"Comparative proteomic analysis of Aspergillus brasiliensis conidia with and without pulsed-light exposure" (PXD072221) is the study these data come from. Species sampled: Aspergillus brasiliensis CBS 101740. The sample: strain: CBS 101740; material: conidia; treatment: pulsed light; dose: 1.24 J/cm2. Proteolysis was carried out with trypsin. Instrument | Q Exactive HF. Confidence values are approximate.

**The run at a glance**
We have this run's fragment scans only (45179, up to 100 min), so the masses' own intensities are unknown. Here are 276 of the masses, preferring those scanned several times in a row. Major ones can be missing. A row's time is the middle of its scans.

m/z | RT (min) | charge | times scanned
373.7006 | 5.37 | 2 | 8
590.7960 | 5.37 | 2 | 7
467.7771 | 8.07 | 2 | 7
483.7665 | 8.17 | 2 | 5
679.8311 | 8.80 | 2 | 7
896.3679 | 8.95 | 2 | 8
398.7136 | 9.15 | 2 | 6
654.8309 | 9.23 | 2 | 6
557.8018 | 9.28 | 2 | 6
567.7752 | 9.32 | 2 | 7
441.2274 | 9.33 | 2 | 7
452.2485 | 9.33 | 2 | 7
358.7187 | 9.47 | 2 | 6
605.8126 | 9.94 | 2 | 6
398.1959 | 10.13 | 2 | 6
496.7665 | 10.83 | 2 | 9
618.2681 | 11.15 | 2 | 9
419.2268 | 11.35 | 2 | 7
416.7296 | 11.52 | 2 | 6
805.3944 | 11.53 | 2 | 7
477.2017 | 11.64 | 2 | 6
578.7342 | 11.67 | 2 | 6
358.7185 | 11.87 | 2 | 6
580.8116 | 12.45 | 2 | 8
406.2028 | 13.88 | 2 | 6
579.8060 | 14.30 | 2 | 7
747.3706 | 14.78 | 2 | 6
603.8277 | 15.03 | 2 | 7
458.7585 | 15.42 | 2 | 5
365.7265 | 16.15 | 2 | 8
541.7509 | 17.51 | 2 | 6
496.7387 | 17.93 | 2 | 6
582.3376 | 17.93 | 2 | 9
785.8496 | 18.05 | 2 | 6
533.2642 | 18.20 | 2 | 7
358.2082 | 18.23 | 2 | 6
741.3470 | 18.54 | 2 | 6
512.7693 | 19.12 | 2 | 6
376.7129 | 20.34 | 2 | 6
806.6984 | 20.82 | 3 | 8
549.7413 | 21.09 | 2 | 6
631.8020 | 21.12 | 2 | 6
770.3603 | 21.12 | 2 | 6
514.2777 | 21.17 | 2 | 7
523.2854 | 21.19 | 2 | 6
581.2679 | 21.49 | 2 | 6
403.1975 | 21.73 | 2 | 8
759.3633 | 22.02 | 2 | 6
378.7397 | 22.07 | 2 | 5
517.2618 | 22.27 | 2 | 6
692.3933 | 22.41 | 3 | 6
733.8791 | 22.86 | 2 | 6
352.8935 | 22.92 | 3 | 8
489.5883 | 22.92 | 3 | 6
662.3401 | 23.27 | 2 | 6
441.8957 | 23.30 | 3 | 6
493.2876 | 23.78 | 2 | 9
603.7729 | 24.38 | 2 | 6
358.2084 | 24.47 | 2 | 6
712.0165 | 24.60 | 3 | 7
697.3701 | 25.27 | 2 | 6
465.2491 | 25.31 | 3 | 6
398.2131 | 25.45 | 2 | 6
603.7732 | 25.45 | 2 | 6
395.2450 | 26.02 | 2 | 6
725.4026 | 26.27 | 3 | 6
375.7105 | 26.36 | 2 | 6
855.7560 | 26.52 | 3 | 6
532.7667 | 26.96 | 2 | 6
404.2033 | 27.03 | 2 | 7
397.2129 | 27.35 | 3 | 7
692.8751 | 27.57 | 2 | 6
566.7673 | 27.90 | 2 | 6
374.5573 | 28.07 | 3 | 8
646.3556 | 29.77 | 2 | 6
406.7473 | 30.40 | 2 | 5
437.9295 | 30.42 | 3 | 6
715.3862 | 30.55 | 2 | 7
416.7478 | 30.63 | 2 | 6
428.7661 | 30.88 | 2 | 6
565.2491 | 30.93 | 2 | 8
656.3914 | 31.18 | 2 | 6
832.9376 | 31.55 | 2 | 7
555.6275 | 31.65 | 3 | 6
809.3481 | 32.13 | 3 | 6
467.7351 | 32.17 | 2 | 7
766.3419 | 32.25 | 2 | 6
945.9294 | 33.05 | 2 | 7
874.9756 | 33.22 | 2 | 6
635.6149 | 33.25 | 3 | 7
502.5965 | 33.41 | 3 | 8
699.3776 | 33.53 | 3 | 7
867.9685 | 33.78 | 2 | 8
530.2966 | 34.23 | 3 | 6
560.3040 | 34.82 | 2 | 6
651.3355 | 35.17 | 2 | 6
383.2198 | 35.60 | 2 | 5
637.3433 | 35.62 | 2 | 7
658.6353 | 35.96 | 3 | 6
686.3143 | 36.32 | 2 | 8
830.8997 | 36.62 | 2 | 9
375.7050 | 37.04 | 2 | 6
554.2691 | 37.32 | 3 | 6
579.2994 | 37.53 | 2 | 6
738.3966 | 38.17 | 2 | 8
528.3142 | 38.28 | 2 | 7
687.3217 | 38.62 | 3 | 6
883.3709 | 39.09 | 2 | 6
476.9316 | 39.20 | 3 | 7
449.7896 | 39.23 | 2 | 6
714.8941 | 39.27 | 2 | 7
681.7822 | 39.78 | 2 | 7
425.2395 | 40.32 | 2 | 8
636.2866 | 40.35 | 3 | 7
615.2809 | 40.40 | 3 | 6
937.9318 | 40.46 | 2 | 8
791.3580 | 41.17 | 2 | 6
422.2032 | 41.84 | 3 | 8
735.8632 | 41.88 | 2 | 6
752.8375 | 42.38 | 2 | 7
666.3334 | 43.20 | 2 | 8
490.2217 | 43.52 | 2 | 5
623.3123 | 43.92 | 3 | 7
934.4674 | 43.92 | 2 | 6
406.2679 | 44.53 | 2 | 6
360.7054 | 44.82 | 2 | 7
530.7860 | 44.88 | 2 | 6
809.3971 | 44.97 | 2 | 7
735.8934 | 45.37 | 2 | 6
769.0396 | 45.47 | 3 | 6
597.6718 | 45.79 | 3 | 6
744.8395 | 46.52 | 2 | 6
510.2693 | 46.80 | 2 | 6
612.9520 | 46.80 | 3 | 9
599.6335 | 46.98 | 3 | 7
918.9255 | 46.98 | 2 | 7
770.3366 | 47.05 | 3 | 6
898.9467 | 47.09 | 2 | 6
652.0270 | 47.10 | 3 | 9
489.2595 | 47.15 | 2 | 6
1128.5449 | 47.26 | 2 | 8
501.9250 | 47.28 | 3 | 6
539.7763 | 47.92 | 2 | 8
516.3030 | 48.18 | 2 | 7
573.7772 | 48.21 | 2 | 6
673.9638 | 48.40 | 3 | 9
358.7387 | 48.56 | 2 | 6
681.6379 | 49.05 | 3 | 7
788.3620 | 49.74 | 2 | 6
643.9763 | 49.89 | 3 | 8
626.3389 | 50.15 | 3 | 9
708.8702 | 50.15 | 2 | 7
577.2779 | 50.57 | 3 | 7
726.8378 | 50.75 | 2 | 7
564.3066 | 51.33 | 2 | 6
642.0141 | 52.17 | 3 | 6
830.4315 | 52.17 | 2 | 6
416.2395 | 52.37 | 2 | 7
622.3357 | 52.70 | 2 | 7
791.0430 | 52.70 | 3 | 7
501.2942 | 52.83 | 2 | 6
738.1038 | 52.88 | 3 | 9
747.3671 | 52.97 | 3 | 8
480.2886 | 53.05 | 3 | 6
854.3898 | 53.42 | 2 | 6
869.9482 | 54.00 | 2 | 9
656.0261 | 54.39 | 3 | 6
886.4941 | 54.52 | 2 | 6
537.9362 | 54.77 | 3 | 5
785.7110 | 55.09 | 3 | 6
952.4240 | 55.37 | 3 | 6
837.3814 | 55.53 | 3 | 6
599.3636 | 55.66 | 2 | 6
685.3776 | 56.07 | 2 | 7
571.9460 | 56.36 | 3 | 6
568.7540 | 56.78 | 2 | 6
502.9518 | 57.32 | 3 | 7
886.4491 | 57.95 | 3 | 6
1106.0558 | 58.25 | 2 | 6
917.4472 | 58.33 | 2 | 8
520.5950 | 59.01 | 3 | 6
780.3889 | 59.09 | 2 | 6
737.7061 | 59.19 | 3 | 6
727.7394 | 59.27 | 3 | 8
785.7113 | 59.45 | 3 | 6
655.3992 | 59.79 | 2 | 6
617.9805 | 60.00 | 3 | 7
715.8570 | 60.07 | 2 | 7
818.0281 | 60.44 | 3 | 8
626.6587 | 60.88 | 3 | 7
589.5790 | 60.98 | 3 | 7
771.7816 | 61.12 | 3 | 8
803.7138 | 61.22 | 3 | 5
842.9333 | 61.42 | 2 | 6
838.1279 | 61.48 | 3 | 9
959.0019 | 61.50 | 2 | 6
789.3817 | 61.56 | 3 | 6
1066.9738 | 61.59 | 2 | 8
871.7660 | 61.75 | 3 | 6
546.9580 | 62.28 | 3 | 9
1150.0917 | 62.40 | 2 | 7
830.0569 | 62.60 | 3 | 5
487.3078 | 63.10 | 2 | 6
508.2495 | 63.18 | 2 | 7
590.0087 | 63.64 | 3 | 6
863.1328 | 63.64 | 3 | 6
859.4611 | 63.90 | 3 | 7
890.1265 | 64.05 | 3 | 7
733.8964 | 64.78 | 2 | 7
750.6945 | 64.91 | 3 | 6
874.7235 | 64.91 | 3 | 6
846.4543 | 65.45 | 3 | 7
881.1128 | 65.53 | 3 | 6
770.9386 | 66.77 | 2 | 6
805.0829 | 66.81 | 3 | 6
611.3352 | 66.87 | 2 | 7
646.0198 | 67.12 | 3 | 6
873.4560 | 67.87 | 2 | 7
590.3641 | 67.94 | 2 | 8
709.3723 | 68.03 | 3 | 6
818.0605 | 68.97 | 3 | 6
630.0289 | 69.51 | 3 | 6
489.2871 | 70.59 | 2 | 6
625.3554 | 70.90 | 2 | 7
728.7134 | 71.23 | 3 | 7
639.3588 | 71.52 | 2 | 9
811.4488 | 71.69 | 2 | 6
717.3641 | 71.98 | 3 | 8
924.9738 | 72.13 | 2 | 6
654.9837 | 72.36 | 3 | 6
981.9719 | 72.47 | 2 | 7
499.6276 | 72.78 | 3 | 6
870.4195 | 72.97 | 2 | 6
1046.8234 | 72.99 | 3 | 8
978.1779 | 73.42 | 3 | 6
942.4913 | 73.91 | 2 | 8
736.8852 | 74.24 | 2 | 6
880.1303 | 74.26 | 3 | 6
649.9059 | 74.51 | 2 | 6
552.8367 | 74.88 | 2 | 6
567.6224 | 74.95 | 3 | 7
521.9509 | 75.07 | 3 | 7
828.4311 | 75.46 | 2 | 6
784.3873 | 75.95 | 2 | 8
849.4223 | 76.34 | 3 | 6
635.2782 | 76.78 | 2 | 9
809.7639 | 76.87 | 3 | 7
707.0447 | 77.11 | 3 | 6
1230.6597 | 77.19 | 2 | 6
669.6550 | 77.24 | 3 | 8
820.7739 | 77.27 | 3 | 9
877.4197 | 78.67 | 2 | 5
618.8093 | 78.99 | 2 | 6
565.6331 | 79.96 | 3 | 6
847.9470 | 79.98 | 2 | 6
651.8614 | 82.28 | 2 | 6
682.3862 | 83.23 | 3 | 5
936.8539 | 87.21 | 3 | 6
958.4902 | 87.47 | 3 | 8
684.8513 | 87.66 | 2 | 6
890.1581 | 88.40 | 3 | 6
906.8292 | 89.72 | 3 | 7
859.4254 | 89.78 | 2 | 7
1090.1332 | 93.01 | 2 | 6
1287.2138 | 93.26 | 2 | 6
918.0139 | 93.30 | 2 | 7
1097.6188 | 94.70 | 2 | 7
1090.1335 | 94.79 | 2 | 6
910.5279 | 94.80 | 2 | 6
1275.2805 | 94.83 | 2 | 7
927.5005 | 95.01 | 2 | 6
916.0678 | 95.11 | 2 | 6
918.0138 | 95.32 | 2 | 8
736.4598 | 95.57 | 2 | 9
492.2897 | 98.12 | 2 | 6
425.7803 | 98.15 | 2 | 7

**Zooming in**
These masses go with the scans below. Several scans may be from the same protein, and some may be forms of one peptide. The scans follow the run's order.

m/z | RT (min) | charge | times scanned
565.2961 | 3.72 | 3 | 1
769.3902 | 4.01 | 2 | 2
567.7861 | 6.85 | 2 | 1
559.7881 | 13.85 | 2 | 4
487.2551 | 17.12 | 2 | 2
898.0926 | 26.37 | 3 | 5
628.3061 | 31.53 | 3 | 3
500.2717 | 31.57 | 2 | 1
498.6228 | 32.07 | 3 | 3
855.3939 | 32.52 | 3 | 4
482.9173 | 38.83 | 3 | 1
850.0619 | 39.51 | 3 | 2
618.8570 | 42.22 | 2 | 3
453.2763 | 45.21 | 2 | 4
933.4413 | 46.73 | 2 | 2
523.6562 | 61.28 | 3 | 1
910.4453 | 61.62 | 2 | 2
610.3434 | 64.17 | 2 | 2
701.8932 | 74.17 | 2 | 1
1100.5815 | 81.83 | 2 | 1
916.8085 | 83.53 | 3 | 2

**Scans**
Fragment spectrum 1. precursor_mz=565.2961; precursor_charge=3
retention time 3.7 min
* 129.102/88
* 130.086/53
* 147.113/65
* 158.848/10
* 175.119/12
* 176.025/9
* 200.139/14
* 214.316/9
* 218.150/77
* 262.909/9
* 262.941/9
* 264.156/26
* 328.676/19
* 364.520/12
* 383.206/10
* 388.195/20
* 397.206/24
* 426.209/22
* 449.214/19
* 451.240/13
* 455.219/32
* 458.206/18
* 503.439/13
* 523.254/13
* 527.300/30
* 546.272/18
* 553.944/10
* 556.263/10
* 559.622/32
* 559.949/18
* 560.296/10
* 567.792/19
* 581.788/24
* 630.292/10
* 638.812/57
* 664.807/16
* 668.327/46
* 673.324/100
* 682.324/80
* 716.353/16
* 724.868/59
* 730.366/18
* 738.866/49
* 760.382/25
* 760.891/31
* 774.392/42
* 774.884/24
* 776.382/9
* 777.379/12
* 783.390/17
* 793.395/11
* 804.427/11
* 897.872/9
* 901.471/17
Candidate: RVRDEHPSNANSLAK [0.99]
Annotated peaks:
y_1 +K: 147.11
y_2 +A: 218.15
y_8: 804.43
y_9 +P: 901.47
y_9++: 451.24
b_4: 527.30
b_4++: 264.16
b_5++ +E: 328.68
b_6 +H: 793.40
b_6++: 397.21
b_9++ +PSN: 546.27
b_10++ +A: 581.79
b_11++ +N: 638.81
b_12++ +S: 682.32
b_13++ +L: 738.87
b_14++ +A: 774.39
y_1-H2O: 129.10
y_1-NH3: 130.09
y_2-H2O: 200.14
y_14-H2O++: 760.38
b_6-NH3: 776.38
b_6-H2O++: 388.20
b_11-NH3++: 630.29
b_12-H2O++: 673.32
b_13-NH3++: 730.37
precursor-NH3+++: 559.62

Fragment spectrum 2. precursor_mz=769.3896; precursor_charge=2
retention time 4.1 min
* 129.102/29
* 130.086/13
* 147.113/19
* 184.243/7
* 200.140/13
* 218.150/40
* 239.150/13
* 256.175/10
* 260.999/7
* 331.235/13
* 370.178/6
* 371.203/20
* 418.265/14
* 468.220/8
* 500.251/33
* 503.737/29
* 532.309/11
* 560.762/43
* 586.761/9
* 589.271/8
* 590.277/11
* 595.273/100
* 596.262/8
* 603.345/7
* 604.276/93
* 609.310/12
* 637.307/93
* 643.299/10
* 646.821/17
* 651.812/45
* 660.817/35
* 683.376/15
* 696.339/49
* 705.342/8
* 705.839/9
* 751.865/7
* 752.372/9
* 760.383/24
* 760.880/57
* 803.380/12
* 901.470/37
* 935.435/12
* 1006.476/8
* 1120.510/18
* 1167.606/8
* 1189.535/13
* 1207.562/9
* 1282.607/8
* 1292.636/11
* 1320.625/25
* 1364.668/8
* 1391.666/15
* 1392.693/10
Relative to scan 1, this peptide measures about 156.10 Da lighter. Shared peaks include scan 1's y_1, y_2 and y_9. Moved by the same mass, divided by the ion's charge: scan 1's b_4 to 371.20 (b_3 here), b_6 to 637.31 (b_5 here), b_9++ to 468.22 (b_8++ here), b_10++ to 503.74 (b_9++ here), b_11++ to 560.76 (b_10++ here).
Candidate: VRDEHPSNANSLAK [0.99]
Annotated peaks:
y_1 +K: 147.11
y_2 +A: 218.15
y_3 +L: 331.24
y_4 +S: 418.27
y_5 +N: 532.31
y_6 +A: 603.35
y_9 +PSN: 901.47
y_12 +DEH: 1282.61
b_2 +VR: 256.18
b_3 +D: 371.20
b_4 +E: 500.25
b_5 +H: 637.31
b_8 +PSN: 935.44
b_8++: 468.22
b_9 +A: 1006.48
b_9++: 503.74
b_10 +N: 1120.51
b_10++: 560.76
b_11 +S: 1207.56
b_11++: 604.28
b_12 +L: 1320.63
b_12++: 660.82
b_13 +A: 1391.67
b_13++: 696.34
y_1-H2O: 129.10
y_1-NH3: 130.09
y_2-H2O: 200.14
b_2-NH3: 239.15
b_7-H2O: 803.38
b_11-H2O: 1189.54
b_11-H2O++: 595.27
b_12-H2O++: 651.81
a_5: 609.31
a_12: 1292.64
precursor-H2O++: 760.38
precursor-NH3++: 760.88

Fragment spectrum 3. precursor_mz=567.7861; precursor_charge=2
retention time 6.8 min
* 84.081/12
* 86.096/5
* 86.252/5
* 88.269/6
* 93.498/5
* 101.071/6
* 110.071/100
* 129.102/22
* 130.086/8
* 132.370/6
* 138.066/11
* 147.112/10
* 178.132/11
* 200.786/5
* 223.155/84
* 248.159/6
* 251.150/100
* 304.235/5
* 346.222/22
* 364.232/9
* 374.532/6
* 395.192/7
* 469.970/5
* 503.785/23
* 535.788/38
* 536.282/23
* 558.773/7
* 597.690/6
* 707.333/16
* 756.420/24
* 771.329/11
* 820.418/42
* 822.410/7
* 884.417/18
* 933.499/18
Candidate: HLITM(+15.99)QM(+15.99)TK [0.99]
Annotated peaks:
y_1 +K: 147.11
y_2 +T: 248.16
y_3 +M(+15.99): 395.19
y_6 +TM(+15.99)Q: 771.33
y_7 +I: 884.42
b_2 +HL: 251.15
b_3 +I: 364.23
y_1-H2O: 129.10
y_1-NH3: 130.09
y_6-CH4SO: 707.33
y_7-CH4SO: 820.42
y_8-CH4SO: 933.50
b_3-H2O: 346.22
a_2: 223.16
precursor-CH4SO++: 535.79
precursor-H2O++: 558.77
K-NH3 immonium: 84.08
L/I immonium: 86.10
Q immonium: 101.07
H immonium: 110.07

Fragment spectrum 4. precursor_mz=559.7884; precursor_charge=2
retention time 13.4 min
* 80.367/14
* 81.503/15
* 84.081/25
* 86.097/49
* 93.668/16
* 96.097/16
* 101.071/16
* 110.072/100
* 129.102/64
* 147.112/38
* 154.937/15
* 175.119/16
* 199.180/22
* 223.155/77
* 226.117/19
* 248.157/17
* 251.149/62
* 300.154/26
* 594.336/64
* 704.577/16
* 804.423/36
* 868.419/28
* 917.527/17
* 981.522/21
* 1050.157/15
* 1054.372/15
Relative to scan 3, the neutral mass is about 16.00 Da lighter. The peaks in common include scan 3's b_2, y_1 and y_2. Moved by the same mass: that scan's y_7 to 868.42.
Candidate: HLITM(+15.99)QMTK [0.55] or HLITMQM(+15.99)TK [0.40]
Same sequence; the site is what is uncertain.
Annotated peaks for the first candidate:
y_1 +K: 147.11
y_2 +T: 248.16
y_7: 868.42
y_8 +L: 981.52
b_2 +HL: 251.15
y_1-H2O: 129.10
y_7-CH4SO: 804.42
a_2: 223.16
K-NH3 immonium: 84.08
L/I immonium: 86.10
Q immonium: 101.07
H immonium: 110.07

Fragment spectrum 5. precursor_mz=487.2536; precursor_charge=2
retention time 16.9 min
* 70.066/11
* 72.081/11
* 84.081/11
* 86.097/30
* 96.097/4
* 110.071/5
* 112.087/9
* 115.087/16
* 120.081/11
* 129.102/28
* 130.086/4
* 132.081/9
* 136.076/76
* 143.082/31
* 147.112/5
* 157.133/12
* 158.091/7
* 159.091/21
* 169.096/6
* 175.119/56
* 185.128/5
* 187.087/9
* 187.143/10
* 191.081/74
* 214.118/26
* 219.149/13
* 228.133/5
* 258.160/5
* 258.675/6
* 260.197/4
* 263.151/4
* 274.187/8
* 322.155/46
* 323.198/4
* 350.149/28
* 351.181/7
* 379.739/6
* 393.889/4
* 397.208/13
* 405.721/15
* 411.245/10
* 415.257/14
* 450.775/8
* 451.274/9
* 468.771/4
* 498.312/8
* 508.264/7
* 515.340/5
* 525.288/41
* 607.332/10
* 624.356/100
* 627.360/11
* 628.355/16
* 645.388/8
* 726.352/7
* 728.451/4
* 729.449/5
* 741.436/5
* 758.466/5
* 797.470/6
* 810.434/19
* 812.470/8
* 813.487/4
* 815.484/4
Candidate: YWVNHVR [0.99]
Annotated peaks:
y_1 +R: 175.12
y_2 +V: 274.19
y_3 +H: 411.25
y_4 +N: 525.29
y_4++: 263.15
y_5 +V: 624.36
y_6 +W: 810.43
y_6++: 405.72
b_2 +YW: 350.15
y_1-NH3: 158.09
y_4-NH3: 508.26
y_5-NH3: 607.33
y_6-NH3++: 397.21
a_2: 322.16
int VN: 214.12
V immonium: 72.08
H immonium: 110.07
R-NH3 immonium: 112.09
Y immonium: 136.08
W immonium: 159.09

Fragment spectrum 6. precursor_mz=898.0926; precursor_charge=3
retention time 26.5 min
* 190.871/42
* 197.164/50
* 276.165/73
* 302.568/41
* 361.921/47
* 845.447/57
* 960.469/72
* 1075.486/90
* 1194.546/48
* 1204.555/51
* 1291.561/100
Candidate: KILQQSHAFNSM(+15.99)SEDDQEVNVTR [0.90]
Annotated peaks:
y_2 +TR: 276.17
y_7: 845.45
y_8 +D: 960.47
y_9 +D: 1075.49
y_10 +E: 1204.56
y_11 +S: 1291.56

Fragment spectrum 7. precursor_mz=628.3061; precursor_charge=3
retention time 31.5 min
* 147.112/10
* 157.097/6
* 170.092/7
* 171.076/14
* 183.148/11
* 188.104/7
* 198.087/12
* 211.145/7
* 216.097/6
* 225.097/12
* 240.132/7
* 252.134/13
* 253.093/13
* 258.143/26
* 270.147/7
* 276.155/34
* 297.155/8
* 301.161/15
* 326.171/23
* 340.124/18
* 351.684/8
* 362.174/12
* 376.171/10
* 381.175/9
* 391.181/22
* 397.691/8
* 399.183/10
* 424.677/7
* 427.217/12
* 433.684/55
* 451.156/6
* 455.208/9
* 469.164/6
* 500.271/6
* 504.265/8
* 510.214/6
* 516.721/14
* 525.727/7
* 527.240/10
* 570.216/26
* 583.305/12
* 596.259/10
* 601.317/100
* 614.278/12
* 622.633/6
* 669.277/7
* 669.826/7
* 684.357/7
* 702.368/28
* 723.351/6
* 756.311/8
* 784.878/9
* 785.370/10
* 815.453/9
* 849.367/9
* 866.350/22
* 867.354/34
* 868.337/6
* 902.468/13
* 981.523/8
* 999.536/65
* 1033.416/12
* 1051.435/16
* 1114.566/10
Candidate: QSVTESHDPSLTPLDEK [0.99]
Annotated peaks:
y_1 +K: 147.11
y_2 +E: 276.16
y_3 +D: 391.18
y_4 +L: 504.27
y_5 +P: 601.32
y_5++: 301.16
y_6 +T: 702.37
y_6++: 351.68
y_7 +L: 815.45
y_8 +S: 902.47
y_9 +P: 999.54
y_9++: 500.27
y_10 +D: 1114.57
y_12++ +SH: 669.83
y_14++ +TE: 784.88
b_2 +QS: 216.10
y_2-H2O: 258.14
y_5-H2O: 583.31
y_6-H2O: 684.36
y_9-H2O: 981.52
b_2-H2O: 198.09
b_3-H2O: 297.16
b_4-NH3: 399.18
b_5-H2O: 527.24
b_6-H2O: 614.28
b_7-H2O++: 376.17
b_8-H2O: 866.35
b_8-NH3: 867.35
b_8-H2O++: 433.68
b_10-NH3: 1051.44
b_10-H2O++: 525.73
a_2: 188.10
precursor-NH3+++: 622.63
int PL-CO: 183.15
int PL: 211.15
int SH: 225.10
int HD: 253.09
int PLD: 326.17
int SHD: 340.12
int TPLD: 427.22
int ESHD: 469.16

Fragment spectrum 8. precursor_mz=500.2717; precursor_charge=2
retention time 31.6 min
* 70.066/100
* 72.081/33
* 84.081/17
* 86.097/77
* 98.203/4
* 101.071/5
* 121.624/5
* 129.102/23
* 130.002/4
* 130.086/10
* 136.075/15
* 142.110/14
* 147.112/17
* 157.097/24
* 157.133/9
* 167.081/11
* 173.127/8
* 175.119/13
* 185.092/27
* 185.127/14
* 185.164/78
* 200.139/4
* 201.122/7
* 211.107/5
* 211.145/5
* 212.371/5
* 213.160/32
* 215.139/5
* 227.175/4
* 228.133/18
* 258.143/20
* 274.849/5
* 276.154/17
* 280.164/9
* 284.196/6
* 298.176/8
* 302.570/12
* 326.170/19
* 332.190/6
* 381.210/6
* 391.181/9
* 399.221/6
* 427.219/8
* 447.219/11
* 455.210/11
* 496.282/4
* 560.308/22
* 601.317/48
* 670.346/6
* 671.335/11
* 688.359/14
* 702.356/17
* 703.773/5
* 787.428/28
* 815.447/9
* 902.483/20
Compared with scan 7, this peptide measures about 883.37 Da lighter. Recurring here: that scan's y_1, y_2, y_3, y_5, y_6, y_7 and y_8.
Candidate: PSLTPLDEK [0.99]
Annotated peaks:
y_1 +K: 147.11
y_2 +E: 276.15
y_3 +D: 391.18
y_5 +PL: 601.32
y_6 +T: 702.36
y_7 +L: 815.45
y_8 +S: 902.48
b_2 +PS: 185.09
b_3 +L: 298.18
b_4 +T: 399.22
b_5 +P: 496.28
y_1-H2O: 129.10
y_1-NH3: 130.09
y_2-H2O: 258.14
b_2-H2O: 167.08
b_3-H2O: 280.16
b_4-H2O: 381.21
a_2: 157.10
int SL-CO: 173.13
int SL: 201.12
int PL: 211.15
int LT: 215.14
int PLD: 326.17
int TPLD: 427.22
int PLDE: 455.21
P immonium: 70.07
K-NH3 immonium: 84.08
L/I immonium: 86.10

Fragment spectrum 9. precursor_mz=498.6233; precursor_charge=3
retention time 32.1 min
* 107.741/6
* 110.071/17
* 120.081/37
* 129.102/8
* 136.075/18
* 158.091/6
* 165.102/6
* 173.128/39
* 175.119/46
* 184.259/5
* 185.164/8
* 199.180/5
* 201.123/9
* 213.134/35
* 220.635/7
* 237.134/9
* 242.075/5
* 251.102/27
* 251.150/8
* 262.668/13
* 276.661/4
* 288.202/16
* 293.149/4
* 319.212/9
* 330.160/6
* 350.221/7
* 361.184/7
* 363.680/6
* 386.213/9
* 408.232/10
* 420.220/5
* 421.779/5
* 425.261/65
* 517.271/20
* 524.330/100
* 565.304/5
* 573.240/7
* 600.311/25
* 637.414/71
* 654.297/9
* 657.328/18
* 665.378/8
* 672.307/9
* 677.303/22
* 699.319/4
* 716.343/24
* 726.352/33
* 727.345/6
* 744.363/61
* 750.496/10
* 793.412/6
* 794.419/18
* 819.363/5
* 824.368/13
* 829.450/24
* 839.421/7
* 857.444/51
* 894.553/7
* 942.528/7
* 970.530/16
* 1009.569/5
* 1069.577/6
Candidate: TRQVDGSLLVHIR [0.99]
Annotated peaks:
y_1 +R: 175.12
y_2 +I: 288.20
y_3 +H: 425.26
y_3++: 213.13
y_4 +V: 524.33
y_4++: 262.67
y_5 +L: 637.41
y_5++: 319.21
y_6 +L: 750.50
y_8 +GS: 894.55
y_9 +D: 1009.57
b_3 +TRQ: 386.21
b_5 +VD: 600.31
b_6 +G: 657.33
b_7 +S: 744.36
b_8 +L: 857.44
b_9 +L: 970.53
y_1-NH3: 158.09
y_3-NH3: 408.23
b_7-H2O: 726.35
b_7-H2O++: 363.68
b_8-H2O++: 420.22
a_8: 829.45
int SL-CO: 173.13
int SL: 201.12
int VH: 237.13
int HI: 251.15
int LVH: 350.22
H immonium: 110.07
Further peaks fit a co-eluting peptide: AHGGYSVFC(+57.02)GVGER/3 at m/z 499.23, with y_3 361.18, y_5 517.27, b_6 573.24, b_7 672.31, y_6 677.30, y_7 824.37

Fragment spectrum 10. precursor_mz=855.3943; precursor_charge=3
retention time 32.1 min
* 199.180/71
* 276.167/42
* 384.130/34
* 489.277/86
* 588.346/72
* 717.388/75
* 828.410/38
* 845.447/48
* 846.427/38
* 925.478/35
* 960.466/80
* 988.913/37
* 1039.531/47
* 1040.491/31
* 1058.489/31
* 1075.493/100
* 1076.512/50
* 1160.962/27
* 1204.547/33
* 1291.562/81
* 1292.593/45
Compared with scan 6, this peptide measures about 128.09 Da lighter. Recurring here: scan 6's y_2, y_7, y_8, y_9, y_10 and y_11.
Candidate: ILQQSHAFNSM(+15.99)SEDDQEVNVTR [0.99]
Annotated peaks:
y_2 +TR: 276.17
y_4 +NV: 489.28
y_5 +V: 588.35
y_6 +E: 717.39
y_7 +Q: 845.45
y_8 +D: 960.47
y_9 +D: 1075.49
y_10 +E: 1204.55
y_11 +S: 1291.56
b_8: 925.48
b_9 +N: 1039.53
b_17++: 988.91
y_7-NH3: 828.41
y_9-NH3: 1058.49
a_2: 199.18

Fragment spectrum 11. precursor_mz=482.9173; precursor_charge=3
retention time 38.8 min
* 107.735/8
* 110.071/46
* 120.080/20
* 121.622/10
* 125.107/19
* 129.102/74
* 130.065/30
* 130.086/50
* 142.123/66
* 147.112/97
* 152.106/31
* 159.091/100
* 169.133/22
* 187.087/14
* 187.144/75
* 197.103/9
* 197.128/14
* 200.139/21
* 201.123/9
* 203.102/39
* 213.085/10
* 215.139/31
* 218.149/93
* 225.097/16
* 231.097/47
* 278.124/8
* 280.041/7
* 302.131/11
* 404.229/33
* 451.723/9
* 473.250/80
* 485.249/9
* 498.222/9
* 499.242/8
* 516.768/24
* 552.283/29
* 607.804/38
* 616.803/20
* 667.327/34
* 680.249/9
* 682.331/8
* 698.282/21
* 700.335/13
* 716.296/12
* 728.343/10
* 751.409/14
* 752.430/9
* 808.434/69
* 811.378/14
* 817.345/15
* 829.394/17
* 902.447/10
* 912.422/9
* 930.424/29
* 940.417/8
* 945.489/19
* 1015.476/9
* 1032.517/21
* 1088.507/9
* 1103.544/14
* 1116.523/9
Candidate: LTEASHGSFLWAK [0.99]
Annotated peaks:
y_1 +K: 147.11
y_2 +A: 218.15
y_3 +W: 404.23
y_6 +SFL: 751.41
y_7 +G: 808.43
y_8 +H: 945.49
y_8++: 473.25
y_9 +S: 1032.52
y_9++: 516.77
y_10 +A: 1103.54
y_10++: 552.28
y_11++ +E: 616.80
y_12++ +T: 667.33
b_2 +LT: 215.14
b_9: 930.42
y_1-H2O: 129.10
y_1-NH3: 130.09
y_2-H2O: 200.14
y_2-NH3: 201.12
y_11-H2O++: 607.80
b_2-H2O: 197.13
b_9-H2O: 912.42
a_2: 187.14
int SH-CO: 197.10
int TE-CO: 203.10
int TE-H2O: 213.09
int SH: 225.10
int TE: 231.10
int TEA: 302.13
H immonium: 110.07
F immonium: 120.08
W immonium: 159.09

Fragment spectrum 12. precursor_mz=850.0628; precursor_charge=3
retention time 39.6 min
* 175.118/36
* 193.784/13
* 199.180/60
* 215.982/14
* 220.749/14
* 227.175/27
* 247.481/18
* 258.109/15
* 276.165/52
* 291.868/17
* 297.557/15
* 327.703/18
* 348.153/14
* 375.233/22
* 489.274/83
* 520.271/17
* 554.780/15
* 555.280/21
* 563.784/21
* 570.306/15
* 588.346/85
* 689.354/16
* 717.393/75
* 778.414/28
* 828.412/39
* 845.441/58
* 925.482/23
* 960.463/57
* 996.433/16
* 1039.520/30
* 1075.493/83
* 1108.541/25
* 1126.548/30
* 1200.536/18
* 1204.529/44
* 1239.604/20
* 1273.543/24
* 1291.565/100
Compared with scan 10, this peptide measures about 15.99 Da lighter. Recurring here: scan 10's y_4, y_5, y_6, y_7, y_8, y_9, y_10 and y_11.
Candidate: ILQQSHAFNSMSEDDQEVNVTR [0.99]
Annotated peaks:
y_1 +R: 175.12
y_2 +T: 276.17
y_3 +V: 375.23
y_4 +N: 489.27
y_5 +V: 588.35
y_6 +E: 717.39
y_7 +Q: 845.44
y_8 +D: 960.46
y_9 +D: 1075.49
y_10 +E: 1204.53
y_11 +S: 1291.57
b_2 +IL: 227.18
b_7: 778.41
b_8 +F: 925.48
b_9 +N: 1039.52
b_9++: 520.27
b_10 +S: 1126.55
b_10++: 563.78
y_7-NH3: 828.41
y_11-H2O: 1273.54
b_6-H2O: 689.35
b_10-H2O: 1108.54
b_10-H2O++: 554.78
b_10-NH3++: 555.28
b_11-H2O: 1239.60
a_2: 199.18

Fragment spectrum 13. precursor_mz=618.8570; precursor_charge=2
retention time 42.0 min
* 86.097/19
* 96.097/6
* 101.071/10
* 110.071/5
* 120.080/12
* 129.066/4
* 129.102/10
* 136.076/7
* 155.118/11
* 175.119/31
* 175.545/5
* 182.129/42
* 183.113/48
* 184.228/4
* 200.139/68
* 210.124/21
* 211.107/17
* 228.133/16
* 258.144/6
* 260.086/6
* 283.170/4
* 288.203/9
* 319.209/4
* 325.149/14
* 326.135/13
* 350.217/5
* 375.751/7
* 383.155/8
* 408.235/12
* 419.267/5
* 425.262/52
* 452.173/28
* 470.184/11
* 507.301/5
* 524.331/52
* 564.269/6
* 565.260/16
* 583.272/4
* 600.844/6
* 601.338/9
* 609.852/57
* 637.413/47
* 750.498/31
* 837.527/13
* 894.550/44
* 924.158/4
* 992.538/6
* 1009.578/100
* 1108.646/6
Against scan 9, the neutral mass is about 257.15 Da lighter. The peaks in common include scan 9's y_2, y_3, y_4, y_5, y_5++, y_6, y_8 and y_9.
Candidate: QVDGSLLVHIR [0.99]
Annotated peaks:
y_1 +R: 175.12
y_2 +I: 288.20
y_3 +H: 425.26
y_4 +V: 524.33
y_5 +L: 637.41
y_5++: 319.21
y_6 +L: 750.50
y_6++: 375.75
y_7 +S: 837.53
y_7++: 419.27
y_8 +G: 894.55
y_9 +D: 1009.58
y_10 +V: 1108.65
b_2 +QV: 228.13
y_3-NH3: 408.24
y_4-NH3: 507.30
b_2-H2O: 210.12
b_2-NH3: 211.11
b_3-H2O: 325.15
b_3-NH3: 326.14
b_4-NH3: 383.16
b_5-NH3: 470.18
b_6-NH3: 583.27
a_1: 101.07
a_2: 200.14
precursor-H2O++: 609.85
int GSL: 258.14
int DGS: 260.09
int LVH: 350.22
L/I immonium: 86.10
H immonium: 110.07

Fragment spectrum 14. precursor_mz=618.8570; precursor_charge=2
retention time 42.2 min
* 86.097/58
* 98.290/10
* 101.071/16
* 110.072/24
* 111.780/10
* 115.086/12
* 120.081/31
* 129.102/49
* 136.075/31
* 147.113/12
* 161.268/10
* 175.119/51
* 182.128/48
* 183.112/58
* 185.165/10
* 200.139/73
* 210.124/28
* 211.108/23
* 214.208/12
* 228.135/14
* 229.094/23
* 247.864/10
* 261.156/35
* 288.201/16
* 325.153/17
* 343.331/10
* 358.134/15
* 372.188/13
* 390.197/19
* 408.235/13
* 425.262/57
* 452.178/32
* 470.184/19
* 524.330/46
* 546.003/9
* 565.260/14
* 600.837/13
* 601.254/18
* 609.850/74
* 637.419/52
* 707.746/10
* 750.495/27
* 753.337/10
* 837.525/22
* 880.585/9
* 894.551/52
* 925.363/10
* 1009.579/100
Same precursor as scan 13 and at about the same time. Shared peaks include scan 13's y_2, y_3, y_4, y_5, y_6, y_7, y_8 and y_9.
Candidate: QVDGSLLVHIR [0.99]
Annotated peaks:
y_1 +R: 175.12
y_2 +I: 288.20
y_3 +H: 425.26
y_4 +V: 524.33
y_5 +L: 637.42
y_6 +L: 750.50
y_7 +S: 837.53
y_8 +G: 894.55
y_9 +D: 1009.58
b_2 +QV: 228.14
y_3-NH3: 408.24
b_2-H2O: 210.12
b_2-NH3: 211.11
b_3-H2O: 325.15
b_5-NH3: 470.18
a_1: 101.07
a_2: 200.14
precursor-H2O++: 609.85
L/I immonium: 86.10
H immonium: 110.07

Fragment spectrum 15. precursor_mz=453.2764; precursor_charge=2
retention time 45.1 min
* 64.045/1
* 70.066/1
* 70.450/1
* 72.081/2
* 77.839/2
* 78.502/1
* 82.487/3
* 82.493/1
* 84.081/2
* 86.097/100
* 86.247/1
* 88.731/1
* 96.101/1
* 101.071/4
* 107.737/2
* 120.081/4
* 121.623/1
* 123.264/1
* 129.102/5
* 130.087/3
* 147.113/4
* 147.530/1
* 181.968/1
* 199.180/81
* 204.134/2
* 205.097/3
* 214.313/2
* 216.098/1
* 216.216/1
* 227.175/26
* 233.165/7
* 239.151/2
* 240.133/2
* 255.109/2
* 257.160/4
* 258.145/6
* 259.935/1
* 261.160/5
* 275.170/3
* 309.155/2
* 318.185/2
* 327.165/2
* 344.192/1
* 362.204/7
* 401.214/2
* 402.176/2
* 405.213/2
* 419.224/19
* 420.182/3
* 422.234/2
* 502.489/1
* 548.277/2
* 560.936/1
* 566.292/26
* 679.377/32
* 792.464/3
Candidate: LIIFGSQK [0.99]
Annotated peaks:
y_1 +K: 147.11
y_2 +Q: 275.17
y_3 +S: 362.20
y_4 +G: 419.22
y_5 +F: 566.29
y_6 +I: 679.38
y_7 +I: 792.46
b_2 +LI: 227.18
y_1-H2O: 129.10
y_1-NH3: 130.09
y_2-H2O: 257.16
y_2-NH3: 258.15
y_3-H2O: 344.19
y_4-H2O: 401.21
y_5-H2O: 548.28
a_2: 199.18
int FG: 205.10
int SQ: 216.10
int IF-CO: 233.17
int IF: 261.16
int IFGS: 405.21
K-NH3 immonium: 84.08
L/I immonium: 86.10
Q immonium: 101.07
F immonium: 120.08

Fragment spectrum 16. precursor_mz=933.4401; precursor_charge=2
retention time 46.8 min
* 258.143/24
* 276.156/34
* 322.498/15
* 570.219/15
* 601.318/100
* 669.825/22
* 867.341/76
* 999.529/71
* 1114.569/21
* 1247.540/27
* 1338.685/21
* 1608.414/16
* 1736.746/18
Against scan 7, the neutral mass is about 17.03 Da lighter. Shared peaks include scan 7's y_2, y_5, y_9, y_10 and y_12++.
Candidate: (-17.03)-QSVTESHDPSLTPLDEK [0.90]
Annotated peaks:
y_2 +EK: 276.16
y_5 +PLD: 601.32
y_9: 999.53
y_10 +D: 1114.57
y_12++ +SH: 669.83
b_8: 867.34
y_2-H2O: 258.14
b_12-H2O: 1247.54

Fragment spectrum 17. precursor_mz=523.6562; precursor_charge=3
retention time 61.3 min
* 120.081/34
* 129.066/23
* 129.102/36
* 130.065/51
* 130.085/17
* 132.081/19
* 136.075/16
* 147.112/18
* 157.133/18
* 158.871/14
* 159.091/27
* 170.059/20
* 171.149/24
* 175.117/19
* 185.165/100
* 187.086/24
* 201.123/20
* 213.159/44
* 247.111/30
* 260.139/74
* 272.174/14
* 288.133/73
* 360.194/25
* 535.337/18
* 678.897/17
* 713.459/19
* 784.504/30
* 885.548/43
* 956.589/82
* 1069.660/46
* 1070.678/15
Candidate: IVTWLATAVRPLTK [0.99]
Annotated peaks:
y_1 +K: 147.11
y_6: 713.46
y_7 +A: 784.50
y_8 +T: 885.55
y_9 +A: 956.59
y_10 +L: 1069.66
y_10++: 535.34
y_12++ +TW: 678.90
b_2 +IV: 213.16
y_1-H2O: 129.10
y_1-NH3: 130.09
a_2: 185.17
int VT: 201.12
int TW-CO: 260.14
int TW: 288.13
W immonium: 159.09

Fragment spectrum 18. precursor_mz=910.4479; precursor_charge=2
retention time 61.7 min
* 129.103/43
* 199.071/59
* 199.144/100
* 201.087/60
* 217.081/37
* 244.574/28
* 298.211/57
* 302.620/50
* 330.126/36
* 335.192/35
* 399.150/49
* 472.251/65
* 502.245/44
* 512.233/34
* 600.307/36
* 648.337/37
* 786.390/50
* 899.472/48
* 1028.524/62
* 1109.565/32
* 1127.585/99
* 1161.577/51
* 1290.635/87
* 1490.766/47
Candidate: EAESLYVELWQHTSK [0.99]
Annotated peaks:
y_3 +TSK: 335.19
y_4 +H: 472.25
y_5 +Q: 600.31
y_6 +W: 786.39
y_7 +L: 899.47
y_8 +E: 1028.52
y_9 +V: 1127.59
y_10 +Y: 1290.64
y_12 +SL: 1490.77
b_2 +EA: 201.09
b_3 +E: 330.13
y_1-H2O: 129.10
y_9-H2O: 1109.57
b_4-H2O: 399.15
b_5-H2O: 512.23
int ES-H2O: 199.07
int ES: 217.08

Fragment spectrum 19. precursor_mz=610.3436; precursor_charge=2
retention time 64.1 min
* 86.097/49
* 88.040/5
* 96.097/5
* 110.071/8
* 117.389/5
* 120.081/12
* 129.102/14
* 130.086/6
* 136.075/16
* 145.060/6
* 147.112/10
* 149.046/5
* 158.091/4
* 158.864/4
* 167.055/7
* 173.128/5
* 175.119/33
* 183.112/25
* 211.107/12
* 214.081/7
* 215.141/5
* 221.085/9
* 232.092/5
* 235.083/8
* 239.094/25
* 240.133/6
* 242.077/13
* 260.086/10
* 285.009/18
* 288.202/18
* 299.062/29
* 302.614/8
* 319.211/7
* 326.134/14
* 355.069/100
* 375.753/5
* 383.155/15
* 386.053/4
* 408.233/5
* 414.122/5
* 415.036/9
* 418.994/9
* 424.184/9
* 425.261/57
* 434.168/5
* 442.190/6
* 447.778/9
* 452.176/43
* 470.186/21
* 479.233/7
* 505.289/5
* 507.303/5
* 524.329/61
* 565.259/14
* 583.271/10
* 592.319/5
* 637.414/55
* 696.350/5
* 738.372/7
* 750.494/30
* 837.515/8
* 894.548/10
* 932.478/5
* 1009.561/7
Relative to scan 13, this peptide measures about 17.03 Da lighter. Shared peaks include that scan's y_2, y_3, y_4, y_5, y_5++, y_6, y_6++ and y_8. Shifted by that mass: that scan's b_2 to 211.11.
Candidate: (-17.03)-QVDGSLLVHIR [0.99]
Annotated peaks:
y_1 +R: 175.12
y_2 +I: 288.20
y_3 +H: 425.26
y_4 +V: 524.33
y_5 +L: 637.41
y_5++: 319.21
y_6 +L: 750.49
y_6++: 375.75
y_8 +GS: 894.55
y_8++: 447.78
y_9++ +D: 505.29
b_2 +(-17.03)-QV: 211.11
b_3 +D: 326.13
b_4 +G: 383.16
b_5 +S: 470.19
b_6 +L: 583.27
b_7 +L: 696.35
b_9 +VH: 932.48
y_1-NH3: 158.09
y_3-NH3: 408.23
y_4-NH3: 507.30
b_5-H2O: 452.18
b_6-H2O: 565.26
a_2: 183.11
a_5: 442.19
int GS: 145.06
int DGS-H2O: 242.08
int DGS: 260.09
L/I immonium: 86.10
D immonium: 88.04
H immonium: 110.07

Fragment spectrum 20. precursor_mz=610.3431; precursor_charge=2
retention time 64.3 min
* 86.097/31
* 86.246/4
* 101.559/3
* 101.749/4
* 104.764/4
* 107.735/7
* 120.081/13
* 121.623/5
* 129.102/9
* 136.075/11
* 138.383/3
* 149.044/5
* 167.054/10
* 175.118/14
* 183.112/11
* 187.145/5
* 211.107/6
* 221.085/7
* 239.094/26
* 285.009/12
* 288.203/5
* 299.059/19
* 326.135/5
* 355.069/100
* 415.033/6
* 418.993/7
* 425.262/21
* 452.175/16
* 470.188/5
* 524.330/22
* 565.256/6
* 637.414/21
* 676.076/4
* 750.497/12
Same precursor as scan 19 and at about the same time. Recurring here: scan 19's b_3, b_5, y_1, y_2, y_3, y_4, y_5 and y_6.
Candidate: (-17.03)-QVDGSLLVHIR [0.99]
Annotated peaks:
y_1 +R: 175.12
y_2 +I: 288.20
y_3 +H: 425.26
y_4 +V: 524.33
y_5 +L: 637.41
y_6 +L: 750.50
b_2 +(-17.03)-QV: 211.11
b_3 +D: 326.14
b_5 +GS: 470.19
b_5-H2O: 452.18
b_6-H2O: 565.26
a_2: 183.11
L/I immonium: 86.10

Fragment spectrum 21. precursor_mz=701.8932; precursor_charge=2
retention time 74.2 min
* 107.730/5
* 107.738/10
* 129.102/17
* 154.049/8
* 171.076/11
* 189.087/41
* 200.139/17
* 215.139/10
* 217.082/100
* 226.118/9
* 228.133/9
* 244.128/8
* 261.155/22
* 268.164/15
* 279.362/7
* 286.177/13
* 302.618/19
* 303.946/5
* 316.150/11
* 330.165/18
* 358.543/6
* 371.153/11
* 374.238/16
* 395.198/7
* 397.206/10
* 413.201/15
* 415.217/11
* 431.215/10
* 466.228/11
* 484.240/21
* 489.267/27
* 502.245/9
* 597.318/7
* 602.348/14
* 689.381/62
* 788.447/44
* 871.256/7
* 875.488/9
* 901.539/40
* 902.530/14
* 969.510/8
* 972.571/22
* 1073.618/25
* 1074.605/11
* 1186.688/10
Candidate: SELTALVSIDLNK [0.99]
Annotated peaks:
y_2 +NK: 261.16
y_3 +L: 374.24
y_4 +D: 489.27
y_5 +I: 602.35
y_6 +S: 689.38
y_7 +V: 788.45
y_8 +L: 901.54
y_9 +A: 972.57
y_10 +T: 1073.62
y_11 +L: 1186.69
b_2 +SE: 217.08
b_3 +L: 330.17
b_4 +T: 431.22
b_5 +A: 502.25
y_1-H2O: 129.10
y_2-NH3: 244.13
b_4-H2O: 413.20
b_5-H2O: 484.24
b_6-H2O: 597.32
a_2: 189.09
int LN-CO: 200.14
int LT: 215.14
int LN: 228.13
int LTA-H2O: 268.16
int LTA: 286.18
int SID: 316.15
int ELTA: 415.22

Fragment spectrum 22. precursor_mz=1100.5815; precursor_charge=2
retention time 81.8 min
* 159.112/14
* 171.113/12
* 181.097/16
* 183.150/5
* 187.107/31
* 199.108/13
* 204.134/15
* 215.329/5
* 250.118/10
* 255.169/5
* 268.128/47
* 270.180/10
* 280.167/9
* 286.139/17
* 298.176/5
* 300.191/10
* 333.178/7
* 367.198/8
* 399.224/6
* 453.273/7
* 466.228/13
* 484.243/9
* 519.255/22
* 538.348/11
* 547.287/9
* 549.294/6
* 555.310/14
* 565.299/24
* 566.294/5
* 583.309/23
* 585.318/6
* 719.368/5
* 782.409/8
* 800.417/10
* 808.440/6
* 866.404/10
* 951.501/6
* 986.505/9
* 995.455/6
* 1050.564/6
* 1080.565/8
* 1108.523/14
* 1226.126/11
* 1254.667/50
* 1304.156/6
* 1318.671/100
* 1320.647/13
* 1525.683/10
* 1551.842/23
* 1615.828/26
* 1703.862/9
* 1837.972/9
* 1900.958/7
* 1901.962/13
Candidate: SVIPTSPTVPLLEM(+15.99)TVWEGK [0.99]
Annotated peaks:
y_2 +GK: 204.13
y_3 +E: 333.18
y_4 +W: 519.26
y_6 +TV: 719.37
y_7 +M(+15.99): 866.40
y_8 +E: 995.46
y_9 +L: 1108.52
y_11 +PL: 1318.67
y_14 +PTV: 1615.83
y_17 +PTS: 1900.96
b_2 +SV: 187.11
b_3 +I: 300.19
b_6 +PTS: 585.32
y_11-CH4SO: 1254.67
y_14-CH4SO: 1551.84
a_2: 159.11
int PTS-H2O: 268.13
int PTV-H2O: 280.17
int PTS: 286.14
int PTV: 298.18
int IPTS: 399.22
int PTSPT: 484.24
int PTSPTV: 583.31
y_17 isotope: 1901.96

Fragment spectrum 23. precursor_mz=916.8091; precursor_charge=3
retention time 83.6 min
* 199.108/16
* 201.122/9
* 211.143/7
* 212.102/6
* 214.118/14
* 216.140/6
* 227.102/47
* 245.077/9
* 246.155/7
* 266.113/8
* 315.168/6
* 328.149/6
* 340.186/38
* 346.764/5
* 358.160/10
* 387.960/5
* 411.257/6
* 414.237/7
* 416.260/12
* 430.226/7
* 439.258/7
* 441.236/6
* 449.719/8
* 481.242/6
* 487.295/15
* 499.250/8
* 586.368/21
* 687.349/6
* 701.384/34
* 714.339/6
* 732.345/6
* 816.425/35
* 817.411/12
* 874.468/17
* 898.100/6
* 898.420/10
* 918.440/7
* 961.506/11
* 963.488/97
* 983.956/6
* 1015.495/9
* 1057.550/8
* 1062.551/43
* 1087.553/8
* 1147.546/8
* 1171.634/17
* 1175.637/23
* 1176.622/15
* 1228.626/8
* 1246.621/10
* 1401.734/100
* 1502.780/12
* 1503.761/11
Candidate: LSQTSSQTTVNVTPELVFDDVAAVAR [0.99]
Annotated peaks:
y_2 +AR: 246.16
y_4 +AV: 416.26
y_5 +A: 487.30
y_6 +V: 586.37
y_7 +D: 701.38
y_8 +D: 816.43
y_9 +F: 963.49
y_10 +V: 1062.55
y_11 +L: 1175.64
y_13 +PE: 1401.73
y_14 +T: 1502.78
b_2 +LS: 201.12
b_4 +QT: 430.23
b_7 +SSQ: 732.35
b_11: 1147.55
b_12 +V: 1246.62
b_5-H2O: 499.25
b_7-H2O: 714.34
b_10-H2O: 1015.50
b_12-H2O: 1228.63
int TP: 199.11
int VN: 214.12
int PE: 227.10
int TVN: 315.17
int TPE: 328.15
int PEL: 340.19
int TPEL: 441.24

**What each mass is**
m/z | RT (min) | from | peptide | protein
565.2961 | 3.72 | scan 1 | RVRDEHPSNANSLAK | Nephrocystin 3-like N-terminal domain-containing protein (A0A1L9U3L0)
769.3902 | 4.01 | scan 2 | VRDEHPSNANSLAK | Nephrocystin 3-like N-terminal domain-containing protein (A0A1L9U3L0)
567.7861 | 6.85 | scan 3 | HLITM(+15.99)QM(+15.99)TK | Nephrocystin 3-like N-terminal domain-containing protein (A0A1L9U3L0)
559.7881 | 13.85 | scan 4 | HLITM(+15.99)QMTK (site uncertain) | Nephrocystin 3-like N-terminal domain-containing protein (A0A1L9U3L0)
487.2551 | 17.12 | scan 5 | YWVNHVR | Nephrocystin 3-like N-terminal domain-containing protein (A0A1L9U3L0)
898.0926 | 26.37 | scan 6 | KILQQSHAFNSM(+15.99)SEDDQEVNVTR | Nephrocystin 3-like N-terminal domain-containing protein (A0A1L9U3L0)
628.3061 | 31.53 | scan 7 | QSVTESHDPSLTPLDEK | Nephrocystin 3-like N-terminal domain-containing protein (A0A1L9U3L0)
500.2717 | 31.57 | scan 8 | PSLTPLDEK | Nephrocystin 3-like N-terminal domain-containing protein (A0A1L9U3L0)
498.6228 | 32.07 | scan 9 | TRQVDGSLLVHIR | Nephrocystin 3-like N-terminal domain-containing protein (A0A1L9U3L0)
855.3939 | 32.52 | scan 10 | ILQQSHAFNSM(+15.99)SEDDQEVNVTR | Nephrocystin 3-like N-terminal domain-containing protein (A0A1L9U3L0)
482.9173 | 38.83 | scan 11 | LTEASHGSFLWAK | Nephrocystin 3-like N-terminal domain-containing protein (A0A1L9U3L0)
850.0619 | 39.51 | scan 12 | ILQQSHAFNSMSEDDQEVNVTR | Nephrocystin 3-like N-terminal domain-containing protein (A0A1L9U3L0)
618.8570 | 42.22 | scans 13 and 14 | QVDGSLLVHIR | Nephrocystin 3-like N-terminal domain-containing protein (A0A1L9U3L0)
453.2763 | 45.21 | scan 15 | LIIFGSQK | Nephrocystin 3-like N-terminal domain-containing protein (A0A1L9U3L0)
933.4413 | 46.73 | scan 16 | (-17.03)-QSVTESHDPSLTPLDEK | Nephrocystin 3-like N-terminal domain-containing protein (A0A1L9U3L0)
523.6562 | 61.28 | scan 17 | IVTWLATAVRPLTK | Nephrocystin 3-like N-terminal domain-containing protein (A0A1L9U3L0)
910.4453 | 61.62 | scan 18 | EAESLYVELWQHTSK | Nephrocystin 3-like N-terminal domain-containing protein (A0A1L9U3L0)
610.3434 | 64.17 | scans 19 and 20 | (-17.03)-QVDGSLLVHIR | Nephrocystin 3-like N-terminal domain-containing protein (A0A1L9U3L0)
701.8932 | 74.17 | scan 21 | SELTALVSIDLNK | Nephrocystin 3-like N-terminal domain-containing protein (A0A1L9U3L0)
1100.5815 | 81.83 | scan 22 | SVIPTSPTVPLLEM(+15.99)TVWEGK | Nephrocystin 3-like N-terminal domain-containing protein (A0A1L9U3L0)
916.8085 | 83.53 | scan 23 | LSQTSSQTTVNVTPELVFDDVAAVAR | Nephrocystin 3-like N-terminal domain-containing protein (A0A1L9U3L0)

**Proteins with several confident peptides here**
- Scans 1, 2, 3, 4, 5, 6, 7, 8, 9, 10, 11, 12, 13, 14, 15, 16, 17, 18, 19, 20, 21, 22 and 23: 17 peptides of Nephrocystin 3-like N-terminal domain-containing protein (ASPBRDRAFT_211648, A0A1L9U3L0). These scans cover residues 461-530, 535-549, 580-606, 675-691, 709-715, 735-754, 822-830, 915-927 and 974-988 of its 2059 residues.